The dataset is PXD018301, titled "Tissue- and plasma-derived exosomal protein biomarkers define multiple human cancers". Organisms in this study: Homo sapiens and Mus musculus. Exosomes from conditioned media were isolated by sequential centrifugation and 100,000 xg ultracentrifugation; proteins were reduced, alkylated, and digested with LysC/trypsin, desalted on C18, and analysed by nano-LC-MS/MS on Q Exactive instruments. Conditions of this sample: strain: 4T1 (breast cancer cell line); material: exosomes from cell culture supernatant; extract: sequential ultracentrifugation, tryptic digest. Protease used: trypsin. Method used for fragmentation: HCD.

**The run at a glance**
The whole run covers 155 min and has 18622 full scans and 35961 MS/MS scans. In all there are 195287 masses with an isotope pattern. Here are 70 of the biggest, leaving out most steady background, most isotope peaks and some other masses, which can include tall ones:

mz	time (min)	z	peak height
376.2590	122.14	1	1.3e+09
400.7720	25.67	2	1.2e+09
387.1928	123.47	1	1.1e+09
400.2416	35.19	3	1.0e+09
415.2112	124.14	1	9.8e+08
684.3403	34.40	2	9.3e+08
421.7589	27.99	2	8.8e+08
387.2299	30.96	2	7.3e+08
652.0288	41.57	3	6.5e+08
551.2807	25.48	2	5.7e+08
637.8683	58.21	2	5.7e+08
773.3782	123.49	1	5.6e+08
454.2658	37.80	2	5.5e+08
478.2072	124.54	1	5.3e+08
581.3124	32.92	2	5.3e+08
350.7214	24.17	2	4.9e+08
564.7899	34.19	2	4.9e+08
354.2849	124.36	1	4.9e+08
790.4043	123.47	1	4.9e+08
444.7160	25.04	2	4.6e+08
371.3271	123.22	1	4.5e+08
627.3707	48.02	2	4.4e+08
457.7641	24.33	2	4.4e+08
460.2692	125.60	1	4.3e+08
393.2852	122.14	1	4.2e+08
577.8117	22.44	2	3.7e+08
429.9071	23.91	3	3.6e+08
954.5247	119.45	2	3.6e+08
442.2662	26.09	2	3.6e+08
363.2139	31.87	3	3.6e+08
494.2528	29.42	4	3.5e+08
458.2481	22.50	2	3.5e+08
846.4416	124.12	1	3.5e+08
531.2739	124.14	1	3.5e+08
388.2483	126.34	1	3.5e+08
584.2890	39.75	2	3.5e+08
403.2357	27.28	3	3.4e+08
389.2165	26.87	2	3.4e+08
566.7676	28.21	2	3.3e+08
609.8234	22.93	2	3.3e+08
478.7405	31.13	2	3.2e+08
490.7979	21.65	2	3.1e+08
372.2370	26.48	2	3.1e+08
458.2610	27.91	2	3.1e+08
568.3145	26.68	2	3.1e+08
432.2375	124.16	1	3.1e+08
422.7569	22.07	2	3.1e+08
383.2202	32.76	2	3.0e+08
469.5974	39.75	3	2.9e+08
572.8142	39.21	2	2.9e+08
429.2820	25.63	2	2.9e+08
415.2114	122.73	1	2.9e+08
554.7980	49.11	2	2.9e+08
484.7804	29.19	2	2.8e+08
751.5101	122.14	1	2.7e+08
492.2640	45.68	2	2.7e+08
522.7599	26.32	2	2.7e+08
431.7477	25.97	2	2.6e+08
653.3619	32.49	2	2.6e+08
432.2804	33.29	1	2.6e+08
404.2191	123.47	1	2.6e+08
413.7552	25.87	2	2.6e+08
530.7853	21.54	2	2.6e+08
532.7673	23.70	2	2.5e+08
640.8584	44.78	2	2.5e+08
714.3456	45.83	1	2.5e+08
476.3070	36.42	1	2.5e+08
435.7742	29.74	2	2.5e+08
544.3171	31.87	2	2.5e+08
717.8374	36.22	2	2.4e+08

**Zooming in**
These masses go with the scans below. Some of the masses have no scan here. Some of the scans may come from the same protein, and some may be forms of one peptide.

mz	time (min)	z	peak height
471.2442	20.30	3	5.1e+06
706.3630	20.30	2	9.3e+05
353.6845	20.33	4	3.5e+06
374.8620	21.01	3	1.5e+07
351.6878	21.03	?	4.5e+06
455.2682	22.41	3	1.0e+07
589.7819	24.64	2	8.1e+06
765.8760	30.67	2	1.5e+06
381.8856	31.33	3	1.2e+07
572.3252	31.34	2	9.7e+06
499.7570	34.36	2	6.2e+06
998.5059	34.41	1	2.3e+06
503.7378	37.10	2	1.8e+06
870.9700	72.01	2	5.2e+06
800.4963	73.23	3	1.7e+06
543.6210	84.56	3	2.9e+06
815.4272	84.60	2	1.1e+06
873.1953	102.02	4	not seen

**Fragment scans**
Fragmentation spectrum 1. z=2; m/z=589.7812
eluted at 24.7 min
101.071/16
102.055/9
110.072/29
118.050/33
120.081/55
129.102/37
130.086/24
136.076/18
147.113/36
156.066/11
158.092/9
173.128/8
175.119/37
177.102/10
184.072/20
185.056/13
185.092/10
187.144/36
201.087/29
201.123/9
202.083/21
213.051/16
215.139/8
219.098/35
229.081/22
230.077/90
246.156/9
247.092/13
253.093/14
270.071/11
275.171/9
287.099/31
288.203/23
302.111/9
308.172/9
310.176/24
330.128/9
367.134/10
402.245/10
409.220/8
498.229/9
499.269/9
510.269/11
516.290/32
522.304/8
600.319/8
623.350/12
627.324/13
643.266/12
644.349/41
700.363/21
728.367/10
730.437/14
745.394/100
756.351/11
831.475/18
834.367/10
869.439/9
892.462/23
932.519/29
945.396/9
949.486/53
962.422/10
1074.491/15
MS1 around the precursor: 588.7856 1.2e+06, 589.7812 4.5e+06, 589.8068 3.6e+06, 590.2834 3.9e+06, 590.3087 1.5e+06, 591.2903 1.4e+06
Peptide: NDGFTQNNLR, probability 0.99
Fragment ions: 101.071 is immonium Q | 120.081 is immonium F | 158.092 is y1-NH3+ | 175.119 is y1+ | 202.083 is a2+ | 213.051 is b2-NH3+ | 230.077 is b2+ | 270.071 is b3-NH3+ | 287.099 is b3+ | 288.203 is y2+ | 402.245 is y3+ | 516.290 is y4+ | 627.324 is y5-NH3+ | 644.349 is y5+ | 728.367 is y6-NH3+ | 745.394 is y6+ | 892.462 is y7+ | 949.486 is y8+

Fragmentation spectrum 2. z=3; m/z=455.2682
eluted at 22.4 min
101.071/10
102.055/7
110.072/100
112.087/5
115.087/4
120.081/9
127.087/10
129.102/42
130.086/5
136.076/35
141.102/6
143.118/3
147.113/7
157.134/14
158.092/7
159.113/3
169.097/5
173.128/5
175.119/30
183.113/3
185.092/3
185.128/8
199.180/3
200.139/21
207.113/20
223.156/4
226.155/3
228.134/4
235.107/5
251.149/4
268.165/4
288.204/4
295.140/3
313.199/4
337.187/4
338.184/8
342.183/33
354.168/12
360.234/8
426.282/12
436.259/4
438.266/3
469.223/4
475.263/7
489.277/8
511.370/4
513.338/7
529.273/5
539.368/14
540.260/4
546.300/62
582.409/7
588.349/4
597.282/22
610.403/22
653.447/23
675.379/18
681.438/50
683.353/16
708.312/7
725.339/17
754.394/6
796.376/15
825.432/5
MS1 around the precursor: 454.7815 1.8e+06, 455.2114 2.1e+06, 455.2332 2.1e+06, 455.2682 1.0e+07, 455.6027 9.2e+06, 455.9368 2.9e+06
Peptide: [Carbamidomethyl]-RVLIAAHGNSLR, probability 0.60
Fragment ions: 110.072 is immonium H | 112.087 is immonium R-NH3 | 157.134 is IA-CO internal | 158.092 is y1-NH3+ | 175.119 is y1+ | 185.128 is IA internal | 288.204 is y2+ | 313.199 is b2+ | 342.183 is y6++ | 426.282 is b3+ | 438.266 is b8++ | 489.277 is y4+ | 511.370 is a4+ | 529.273 is y5-NH3+ | 539.368 is b4+ | 546.300 is y5+ | 582.409 is a5+ | 610.403 is b5+ | 653.447 is a6+ | 681.438 is b6+ | 683.353 is y6+ | 754.394 is y7+ | 825.432 is y8+

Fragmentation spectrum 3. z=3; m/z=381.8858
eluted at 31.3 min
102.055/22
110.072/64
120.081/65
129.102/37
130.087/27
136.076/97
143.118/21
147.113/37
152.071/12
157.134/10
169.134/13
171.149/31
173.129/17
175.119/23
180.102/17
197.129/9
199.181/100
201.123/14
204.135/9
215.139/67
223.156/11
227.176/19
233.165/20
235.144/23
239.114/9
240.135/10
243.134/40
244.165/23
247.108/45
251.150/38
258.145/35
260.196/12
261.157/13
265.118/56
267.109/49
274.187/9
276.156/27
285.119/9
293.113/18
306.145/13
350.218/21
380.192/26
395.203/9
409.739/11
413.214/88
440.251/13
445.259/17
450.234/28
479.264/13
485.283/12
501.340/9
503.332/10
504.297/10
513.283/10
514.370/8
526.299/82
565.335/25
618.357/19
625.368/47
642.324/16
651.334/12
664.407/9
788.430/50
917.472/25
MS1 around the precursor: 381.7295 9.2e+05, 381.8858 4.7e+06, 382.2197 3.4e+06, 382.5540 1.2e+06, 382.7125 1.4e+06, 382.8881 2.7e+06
Peptide: IIEYVLHEK, probability 0.99
Fragment ions: 102.055 is immonium E | 110.072 is immonium H | 129.102 is y1-H2O+ | 130.087 is y1-NH3+ | 136.076 is immonium Y | 147.113 is y1+ | 199.181 is a2+ | 215.139 is IE-CO internal | 223.156 is LH-CO internal | 227.176 is b2+ | 239.114 is HE-CO internal | 243.134 is IE internal | 251.150 is LH internal | 258.145 is y2-H2O+ | 265.118 is EY-CO internal | 267.109 is HE internal | 276.156 is y2+ | 293.113 is EY internal | 350.218 is VLH internal | 380.192 is LHE internal | 395.203 is y3-H2O+ | 413.214 is y3+ | 450.234 is y7-H2O++ | 479.264 is VLHE internal | 513.283 is YVLH internal | 526.299 is y4+ | 625.368 is y5+ | 788.430 is y6+ | 917.472 is y7+

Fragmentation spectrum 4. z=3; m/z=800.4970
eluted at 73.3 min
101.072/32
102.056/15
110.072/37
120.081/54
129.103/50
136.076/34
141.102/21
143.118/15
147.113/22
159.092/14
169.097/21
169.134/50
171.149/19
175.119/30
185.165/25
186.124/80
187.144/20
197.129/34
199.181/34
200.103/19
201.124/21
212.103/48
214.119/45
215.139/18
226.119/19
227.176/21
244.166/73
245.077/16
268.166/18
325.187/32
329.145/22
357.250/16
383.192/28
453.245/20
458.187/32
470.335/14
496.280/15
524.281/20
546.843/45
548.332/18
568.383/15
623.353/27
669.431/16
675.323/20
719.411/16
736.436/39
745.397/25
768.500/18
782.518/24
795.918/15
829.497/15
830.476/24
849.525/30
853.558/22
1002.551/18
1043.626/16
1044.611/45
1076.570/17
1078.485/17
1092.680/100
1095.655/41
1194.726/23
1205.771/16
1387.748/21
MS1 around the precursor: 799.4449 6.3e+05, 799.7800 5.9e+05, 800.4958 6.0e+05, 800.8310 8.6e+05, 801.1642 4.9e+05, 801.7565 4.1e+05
Peptide: LLGK[Carbamidomethyl]VTIAQGGVLPNIQAVLLPK, probability 0.60; else [Carbamidomethyl]-LLGKVTIAQGGVLPNIQAVLLPK, probability 0.05
Fragment ions (best match): 101.072 is immonium Q | 129.103 is y1-H2O+ | 147.113 is y1+ | 199.181 is a2+ | 214.119 is GGV internal | 227.176 is b2+ | 244.166 is y2+ | 325.187 is LPN internal | 357.250 is y3+ | 453.245 is PNIQ internal | 470.335 is y4+ | 524.281 is PNIQA internal | 546.843 is y10++ | 548.332 is b11++ | 568.383 is b5+ | 623.353 is PNIQAV internal | 669.431 is b6+ | 768.500 is y7+ | 782.518 is b7+ | 853.558 is b8+ | 1092.680 is y10+ | 1095.655 is b11+ | 1194.726 is b12+ | 1205.771 is y11+

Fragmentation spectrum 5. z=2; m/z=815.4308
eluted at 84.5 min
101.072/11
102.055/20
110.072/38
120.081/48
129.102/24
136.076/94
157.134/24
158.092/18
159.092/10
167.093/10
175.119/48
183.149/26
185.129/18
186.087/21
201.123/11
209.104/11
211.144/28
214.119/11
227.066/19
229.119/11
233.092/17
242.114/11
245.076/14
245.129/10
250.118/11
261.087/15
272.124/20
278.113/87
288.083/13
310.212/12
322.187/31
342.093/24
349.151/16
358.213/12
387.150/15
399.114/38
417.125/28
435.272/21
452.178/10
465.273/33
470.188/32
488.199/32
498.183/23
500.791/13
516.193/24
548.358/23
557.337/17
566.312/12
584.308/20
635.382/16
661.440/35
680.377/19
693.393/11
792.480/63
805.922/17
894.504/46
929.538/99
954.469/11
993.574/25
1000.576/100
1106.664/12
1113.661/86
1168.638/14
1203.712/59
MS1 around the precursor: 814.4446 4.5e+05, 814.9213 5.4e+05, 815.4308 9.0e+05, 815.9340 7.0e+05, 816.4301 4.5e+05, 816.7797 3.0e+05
Peptide: EDDGVLAHMLLIFR isolated at M+1, probability 0.99
Fragment ions: 102.055 is a1+ | 110.072 is immonium H | 120.081 is immonium F | 157.134 is LA-CO internal | 158.092 is y1-NH3+ | 175.119 is y1+ | 185.129 is LA internal | 209.104 is AH internal | 227.066 is b2-H2O+ | 245.076 is b2+ | 272.124 is DGV internal | 288.083 is DDG internal | 322.187 is y2+ | 342.093 is b3-H2O+ | 358.213 is MLL internal | 387.150 is DDGV internal | 399.114 is b4-H2O+ | 417.125 is b4+ | 435.272 is y3+ | 465.273 is y7++ | 488.199 is a5+ | 498.183 is b5-H2O+ | 500.791 is y8++ | 516.193 is b5+ | 548.358 is y4+ | 557.337 is y9++ | 635.382 is y11++ | 661.440 is y5+ | 792.480 is y6+ | 805.922 is prec-H2O++ | 929.538 is y7+ | 1000.576 is y8+ | 1113.661 is y9+

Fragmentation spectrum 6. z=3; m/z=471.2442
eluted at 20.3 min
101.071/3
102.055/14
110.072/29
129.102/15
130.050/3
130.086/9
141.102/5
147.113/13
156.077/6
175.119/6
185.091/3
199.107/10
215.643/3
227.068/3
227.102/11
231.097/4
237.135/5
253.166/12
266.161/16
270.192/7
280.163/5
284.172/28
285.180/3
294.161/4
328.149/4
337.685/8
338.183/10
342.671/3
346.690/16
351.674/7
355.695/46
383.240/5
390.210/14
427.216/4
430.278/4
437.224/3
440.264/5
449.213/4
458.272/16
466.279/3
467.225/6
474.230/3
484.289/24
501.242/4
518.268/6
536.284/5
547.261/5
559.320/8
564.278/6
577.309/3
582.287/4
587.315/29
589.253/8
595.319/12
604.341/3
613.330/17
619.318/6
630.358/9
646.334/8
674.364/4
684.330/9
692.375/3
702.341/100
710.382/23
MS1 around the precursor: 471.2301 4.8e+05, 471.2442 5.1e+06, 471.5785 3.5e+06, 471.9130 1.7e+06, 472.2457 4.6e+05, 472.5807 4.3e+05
Peptide: IRSTEDPETVHK, probability 0.99
Fragment ions: 102.055 is immonium E | 110.072 is immonium H | 129.102 is y1-H2O+ | 130.086 is y1-NH3+ | 147.113 is y1+ | 199.107 is PE-CO internal | 227.102 is PE internal | 231.097 is TE internal | 237.135 is VH internal | 253.166 is b2-NH3+ | 266.161 is y2-H2O+ | 270.192 is b2+ | 284.172 is y2+ | 294.161 is b5++ | 328.149 is PET internal | 338.183 is TVH internal | 342.671 is b6-H2O++ | 346.690 is y6-H2O++ | 351.674 is b6++ | 355.695 is y6++ | 383.240 is y3+ | 427.216 is PETV internal | 430.278 is a4+ | 440.264 is b4-H2O+ | 458.272 is b4+ | 466.279 is y4-H2O+ | 467.225 is ETVH internal | 474.230 is RSTE internal | 484.289 is y4+ | 559.320 is a5+ | 564.278 is PETVH internal | 587.315 is b5+ | 595.319 is y5-H2O+ | 613.330 is y5+ | 684.330 is b6-H2O+ | 692.375 is y6-H2O+ | 702.341 is b6+ | 710.382 is y6+

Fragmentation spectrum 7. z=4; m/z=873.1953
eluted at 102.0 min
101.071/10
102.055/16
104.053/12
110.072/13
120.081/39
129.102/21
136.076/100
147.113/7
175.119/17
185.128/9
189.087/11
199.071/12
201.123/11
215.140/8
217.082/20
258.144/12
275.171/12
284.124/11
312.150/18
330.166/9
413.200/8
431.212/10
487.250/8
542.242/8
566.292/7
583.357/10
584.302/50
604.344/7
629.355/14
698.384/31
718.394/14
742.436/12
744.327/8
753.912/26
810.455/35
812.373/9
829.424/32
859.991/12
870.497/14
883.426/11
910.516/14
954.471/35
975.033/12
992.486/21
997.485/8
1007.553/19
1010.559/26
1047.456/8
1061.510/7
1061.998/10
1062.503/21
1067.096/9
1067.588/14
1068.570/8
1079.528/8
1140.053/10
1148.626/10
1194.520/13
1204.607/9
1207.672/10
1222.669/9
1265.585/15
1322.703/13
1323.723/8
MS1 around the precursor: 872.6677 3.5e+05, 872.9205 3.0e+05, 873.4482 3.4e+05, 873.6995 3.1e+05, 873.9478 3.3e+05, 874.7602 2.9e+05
Peptide: DTLTEEETQFYIAETVLAIDSIHQLGFIHR, probability 0.99
Fragment ions: 101.071 is immonium Q | 102.055 is immonium E | 110.072 is immonium H | 120.081 is immonium F | 136.076 is immonium Y | 175.119 is y1+ | 185.128 is IA internal | 189.087 is a2+ | 199.071 is b2-H2O+ | 201.123 is TV internal | 215.140 is TL internal | 217.082 is b2+ | 330.166 is b3+ | 413.200 is b4-H2O+ | 431.212 is b4+ | 542.242 is b5-H2O+ | 604.344 is y10++ | 629.355 is y5+ | 718.394 is y12++ | 742.436 is y6+ | 753.912 is y13++ | 810.455 is y14++ | 859.991 is y15++ | 870.497 is y7+ | 910.516 is y16++ | 975.033 is y17++ | 1007.553 is y8+ | 1010.559 is y18++ | 1047.456 is b9+ | 1067.096 is y19++ | 1148.626 is y20++ | 1194.520 is b10+ | 1207.672 is y10+ | 1322.703 is y11+

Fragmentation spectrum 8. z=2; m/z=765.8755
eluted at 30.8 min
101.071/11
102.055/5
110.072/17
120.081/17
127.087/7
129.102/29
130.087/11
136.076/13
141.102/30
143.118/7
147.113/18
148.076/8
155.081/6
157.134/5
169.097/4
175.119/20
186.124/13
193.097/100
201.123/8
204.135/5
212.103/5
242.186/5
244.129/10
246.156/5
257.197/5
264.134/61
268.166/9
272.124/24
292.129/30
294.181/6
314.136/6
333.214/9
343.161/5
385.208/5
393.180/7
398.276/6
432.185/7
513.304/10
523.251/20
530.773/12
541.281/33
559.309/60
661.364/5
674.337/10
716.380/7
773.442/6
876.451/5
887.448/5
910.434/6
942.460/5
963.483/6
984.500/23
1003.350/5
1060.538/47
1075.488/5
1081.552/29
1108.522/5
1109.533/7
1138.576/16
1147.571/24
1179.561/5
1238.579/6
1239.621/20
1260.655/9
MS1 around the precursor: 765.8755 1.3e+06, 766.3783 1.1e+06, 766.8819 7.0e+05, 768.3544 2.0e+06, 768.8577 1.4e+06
Peptide: [Carbamidomethyl]-YATGPPNVDPESVK, probability 0.70
Fragment ions: 102.055 is immonium E | 127.087 is GP-CO internal | 129.102 is y1-H2O+ | 130.087 is y1-NH3+ | 136.076 is immonium Y | 147.113 is y1+ | 155.081 is GP internal | 193.097 is a1+ | 212.103 is PN internal | 264.134 is a2+ | 292.129 is b2+ | 314.136 is PES internal | 333.214 is y3+ | 393.180 is b3+ | 432.185 is b4-H2O+ | 523.251 is PPNVD internal | 541.281 is y10++ | 559.309 is y5+ | 674.337 is y6+ | 887.448 is y8+ | 984.500 is y9+ | 1081.552 is y10+ | 1138.576 is y11+ | 1239.621 is y12+

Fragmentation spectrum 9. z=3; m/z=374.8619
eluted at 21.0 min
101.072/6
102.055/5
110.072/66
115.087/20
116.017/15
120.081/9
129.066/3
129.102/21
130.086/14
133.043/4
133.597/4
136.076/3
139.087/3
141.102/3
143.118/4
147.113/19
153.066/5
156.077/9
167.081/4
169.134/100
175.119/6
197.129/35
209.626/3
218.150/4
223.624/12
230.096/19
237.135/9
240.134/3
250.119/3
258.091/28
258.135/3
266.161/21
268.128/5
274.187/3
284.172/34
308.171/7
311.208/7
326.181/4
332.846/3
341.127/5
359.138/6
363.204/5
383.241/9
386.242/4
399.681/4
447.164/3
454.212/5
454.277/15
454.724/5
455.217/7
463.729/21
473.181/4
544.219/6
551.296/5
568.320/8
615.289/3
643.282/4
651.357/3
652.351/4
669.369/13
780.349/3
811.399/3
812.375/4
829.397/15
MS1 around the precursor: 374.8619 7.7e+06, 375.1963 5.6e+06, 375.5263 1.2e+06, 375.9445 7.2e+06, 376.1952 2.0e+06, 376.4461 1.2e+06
Peptide: PVPC[Carbamidomethyl]TNAVHK, probability 0.99
Fragment ions: 110.072 is immonium H | 129.102 is y1-H2O+ | 130.086 is y1-NH3+ | 133.043 is immonium C(cam) | 147.113 is y1+ | 169.134 is a2+ | 197.129 is b2+ | 230.096 is PC[Carbamidomethyl]-CO internal | 237.135 is VH internal | 258.091 is PC[Carbamidomethyl] internal | 266.161 is y2-H2O+ | 284.172 is y2+ | 308.171 is AVH internal | 326.181 is y6-H2O++ | 341.127 is PC[Carbamidomethyl]T-H2O internal | 359.138 is PC[Carbamidomethyl]T internal | 383.241 is y3+ | 447.164 is C[Carbamidomethyl]TNA internal | 454.212 is b4+ | 454.277 is y4+ | 454.724 is y8-H2O++ | 455.217 is y8-NH3++ | 463.729 is y8++ | 473.181 is PC[Carbamidomethyl]TN internal | 544.219 is PC[Carbamidomethyl]TNA internal | 551.296 is y5-NH3+ | 568.320 is y5+ | 651.357 is y6-H2O+ | 669.369 is y6+ | 812.375 is y7-NH3+ | 829.397 is y7+

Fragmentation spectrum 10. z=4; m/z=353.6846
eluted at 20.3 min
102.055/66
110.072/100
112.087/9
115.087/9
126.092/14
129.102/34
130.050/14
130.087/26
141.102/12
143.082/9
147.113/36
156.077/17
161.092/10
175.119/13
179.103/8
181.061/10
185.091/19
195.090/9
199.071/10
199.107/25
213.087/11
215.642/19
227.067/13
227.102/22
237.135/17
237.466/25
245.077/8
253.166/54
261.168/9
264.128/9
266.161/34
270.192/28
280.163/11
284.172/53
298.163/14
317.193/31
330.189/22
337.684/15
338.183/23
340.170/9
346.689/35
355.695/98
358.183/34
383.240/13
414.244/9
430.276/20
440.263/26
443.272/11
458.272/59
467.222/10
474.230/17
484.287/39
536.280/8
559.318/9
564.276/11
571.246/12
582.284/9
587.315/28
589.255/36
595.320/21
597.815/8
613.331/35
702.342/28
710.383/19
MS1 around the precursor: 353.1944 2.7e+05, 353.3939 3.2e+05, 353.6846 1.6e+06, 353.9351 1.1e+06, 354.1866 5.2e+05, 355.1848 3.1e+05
Same neutral mass as scan 6, in a different charge state and at about the same time. Shared peaks include that scan's b6+, y1+, y2+, y3+, y4+, y5+, y6+ and y6++.
Peptide: IRSTEDPETVHK, probability 0.99
Fragment ions: 102.055 is immonium E | 110.072 is immonium H | 112.087 is immonium R-NH3 | 129.102 is y1-H2O+ | 130.087 is y1-NH3+ | 147.113 is y1+ | 185.091 is DP-CO internal | 199.107 is PE-CO internal | 213.087 is DP internal | 227.067 is ED-H2O internal | 227.102 is PE internal | 237.135 is VH internal | 237.466 is y6+++ | 245.077 is ED internal | 253.166 is b2-NH3+ | 266.161 is y2-H2O+ | 270.192 is b2+ | 284.172 is y2+ | 298.163 is y5-H2O++ | 338.183 is TVH internal | 346.689 is y6-H2O++ | 355.695 is y6++ | 383.240 is y3+ | 430.276 is a4+ | 440.263 is b4-H2O+ | 458.272 is b4+ | 467.222 is ETVH internal | 474.230 is RSTE internal | 484.287 is y4+ | 559.318 is a5+ | 564.276 is PETVH internal | 587.315 is b5+ | 595.320 is y5-H2O+ | 613.331 is y5+ | 702.342 is b6+ | 710.383 is y6+

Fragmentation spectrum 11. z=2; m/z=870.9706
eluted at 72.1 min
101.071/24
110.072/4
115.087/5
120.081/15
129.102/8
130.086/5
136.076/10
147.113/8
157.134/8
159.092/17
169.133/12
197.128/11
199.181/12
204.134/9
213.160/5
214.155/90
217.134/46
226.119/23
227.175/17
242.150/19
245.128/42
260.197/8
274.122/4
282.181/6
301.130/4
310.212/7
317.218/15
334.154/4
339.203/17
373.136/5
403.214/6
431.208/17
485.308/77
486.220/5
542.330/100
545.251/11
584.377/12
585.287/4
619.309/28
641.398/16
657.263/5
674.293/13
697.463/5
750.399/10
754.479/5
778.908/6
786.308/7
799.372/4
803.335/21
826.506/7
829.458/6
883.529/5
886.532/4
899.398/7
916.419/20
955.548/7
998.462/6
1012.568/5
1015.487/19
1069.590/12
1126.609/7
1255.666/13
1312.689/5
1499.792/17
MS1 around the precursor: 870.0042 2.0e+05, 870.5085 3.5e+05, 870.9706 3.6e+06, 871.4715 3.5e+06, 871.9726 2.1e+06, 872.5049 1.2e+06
Peptide: no reliable match

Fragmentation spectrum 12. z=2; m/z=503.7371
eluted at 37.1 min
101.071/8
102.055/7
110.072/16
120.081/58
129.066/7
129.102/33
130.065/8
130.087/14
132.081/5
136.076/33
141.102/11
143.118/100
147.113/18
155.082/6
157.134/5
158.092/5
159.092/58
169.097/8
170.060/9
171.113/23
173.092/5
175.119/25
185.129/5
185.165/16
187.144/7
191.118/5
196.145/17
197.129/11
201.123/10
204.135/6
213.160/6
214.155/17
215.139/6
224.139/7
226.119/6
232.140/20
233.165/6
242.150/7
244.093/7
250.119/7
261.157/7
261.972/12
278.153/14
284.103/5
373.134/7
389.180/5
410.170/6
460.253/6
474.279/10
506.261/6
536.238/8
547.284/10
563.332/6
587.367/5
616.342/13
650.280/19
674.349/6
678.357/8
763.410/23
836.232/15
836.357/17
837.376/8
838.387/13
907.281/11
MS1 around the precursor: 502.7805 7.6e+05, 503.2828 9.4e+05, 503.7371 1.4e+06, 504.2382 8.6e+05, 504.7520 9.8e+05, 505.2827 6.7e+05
Peptide: GLWNEEMK, probability 0.85
Fragment ions: 102.055 is immonium E | 129.102 is y1-H2O+ | 130.087 is y1-NH3+ | 143.118 is a2+ | 147.113 is y1+ | 159.092 is immonium W | 171.113 is b2+ | 278.153 is y2+ | 373.134 is NEE internal | 389.180 is y3-H2O+ | 410.170 is y6-NH3++ | 536.238 is y4+ | 650.280 is y5+ | 836.357 is y6+

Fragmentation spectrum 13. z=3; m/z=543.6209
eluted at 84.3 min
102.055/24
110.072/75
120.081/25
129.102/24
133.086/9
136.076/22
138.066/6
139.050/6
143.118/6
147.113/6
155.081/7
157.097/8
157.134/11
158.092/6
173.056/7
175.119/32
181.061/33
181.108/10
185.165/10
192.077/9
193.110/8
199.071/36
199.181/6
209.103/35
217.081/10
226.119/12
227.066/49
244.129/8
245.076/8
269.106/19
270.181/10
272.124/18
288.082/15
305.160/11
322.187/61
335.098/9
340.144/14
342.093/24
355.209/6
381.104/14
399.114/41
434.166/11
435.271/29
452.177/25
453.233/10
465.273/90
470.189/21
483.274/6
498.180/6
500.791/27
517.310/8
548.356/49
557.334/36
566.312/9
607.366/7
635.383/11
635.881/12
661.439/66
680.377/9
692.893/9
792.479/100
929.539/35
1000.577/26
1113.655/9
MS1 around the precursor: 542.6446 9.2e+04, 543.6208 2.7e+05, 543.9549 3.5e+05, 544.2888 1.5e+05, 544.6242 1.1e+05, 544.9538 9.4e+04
Peptide: EDDGVLAHMLLIFR, probability 0.99
Fragment ions: 102.055 is a1+ | 110.072 is immonium H | 120.081 is immonium F | 129.102 is GV-CO internal | 157.097 is GV internal | 158.092 is y1-NH3+ | 173.056 is DG internal | 175.119 is y1+ | 181.108 is AH-CO internal | 209.103 is AH internal | 217.081 is a2+ | 227.066 is b2-H2O+ | 245.076 is b2+ | 269.106 is HM internal | 270.181 is GVL internal | 272.124 is DGV internal | 288.082 is DDG internal | 305.160 is y2-NH3+ | 322.187 is y2+ | 340.144 is AHM internal | 342.093 is b3-H2O+ | 399.114 is b4-H2O+ | 435.271 is y3+ | 465.273 is y7++ | 498.180 is b5-H2O+ | 500.791 is y8++ | 548.356 is y4+ | 557.334 is y9++ | 635.383 is y11++ | 635.881 is y11++ M+1 | 661.439 is y5+ | 692.893 is y12++ | 792.479 is y6+ | 929.539 is y7+ | 1000.577 is y8+ | 1113.655 is y9+

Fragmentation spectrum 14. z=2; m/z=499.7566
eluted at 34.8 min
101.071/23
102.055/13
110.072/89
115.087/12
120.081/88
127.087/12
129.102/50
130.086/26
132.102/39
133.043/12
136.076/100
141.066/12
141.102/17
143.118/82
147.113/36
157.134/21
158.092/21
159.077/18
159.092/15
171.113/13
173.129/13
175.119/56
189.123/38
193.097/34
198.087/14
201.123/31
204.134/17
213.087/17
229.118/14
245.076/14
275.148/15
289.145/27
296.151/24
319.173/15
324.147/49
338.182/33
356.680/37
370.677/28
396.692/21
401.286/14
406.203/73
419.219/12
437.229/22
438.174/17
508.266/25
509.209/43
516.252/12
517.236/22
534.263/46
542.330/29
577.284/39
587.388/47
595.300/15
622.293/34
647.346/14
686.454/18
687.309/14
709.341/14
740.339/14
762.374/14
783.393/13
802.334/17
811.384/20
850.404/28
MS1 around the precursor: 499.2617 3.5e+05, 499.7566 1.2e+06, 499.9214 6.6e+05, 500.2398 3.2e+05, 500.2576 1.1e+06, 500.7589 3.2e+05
Peptide: HWIASNTGI, probability 0.99
Fragment ions: 110.072 is immonium H | 132.102 is y1+ | 159.092 is immonium W | 171.113 is y2-H2O+ | 189.123 is y2+ | 289.145 is b5-H2O++ | 296.151 is a2+ | 324.147 is b2+ | 396.692 is b7-H2O++ | 419.219 is b3-H2O+ | 437.229 is b3+ | 508.266 is b4+ | 577.284 is b5-H2O+ | 595.300 is b5+ | 709.341 is b6+

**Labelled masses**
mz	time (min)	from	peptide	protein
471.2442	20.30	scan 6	IRSTEDPETVHK	Tmprss11e
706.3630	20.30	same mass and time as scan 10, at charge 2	IRSTEDPETVHK	Tmprss11e
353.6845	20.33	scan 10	IRSTEDPETVHK	Tmprss11e
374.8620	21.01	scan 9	PVPC[Carbamidomethyl]TNAVHK	Tmprss11e
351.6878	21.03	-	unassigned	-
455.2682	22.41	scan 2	[Carbamidomethyl]-RVLIAAHGNSLR (uncertain)	Pgam1 (or a close relative), if the peptide is right
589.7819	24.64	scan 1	NDGFTQNNLR	Tmprss11e
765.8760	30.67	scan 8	[Carbamidomethyl]-YATGPPNVDPESVK (uncertain)	Tmprss11e, if the peptide is right
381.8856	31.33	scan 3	IIEYVLHEK	Tmprss11e
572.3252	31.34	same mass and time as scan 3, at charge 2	IIEYVLHEK	Tmprss11e
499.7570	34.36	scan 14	HWIASNTGI	Tmprss11e
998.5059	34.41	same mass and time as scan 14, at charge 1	HWIASNTGI	Tmprss11e
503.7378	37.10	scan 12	GLWNEEMK	Rrm1
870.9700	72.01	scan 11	unassigned	-
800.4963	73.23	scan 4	LLGK[Carbamidomethyl]VTIAQGGVLPNIQAVLLPK (uncertain)	Hist2h2aa1 (or a close relative), if the peptide is right
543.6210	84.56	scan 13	EDDGVLAHMLLIFR	Tmprss11e
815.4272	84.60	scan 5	EDDGVLAHMLLIFR isolated at M+1	Tmprss11e
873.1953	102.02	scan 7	DTLTEEETQFYIAETVLAIDSIHQLGFIHR	Stk38

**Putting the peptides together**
- Scans 1, 3, 5, 6, 9, 10, 13 and 14: 6 peptides of Transmembrane protease serine 11E (Tmprss11e, Q5S248). These scans cover residues 110-144, 286-295, 321-330 and 415-423 of its 423 residues. Scan 8 may belong here too.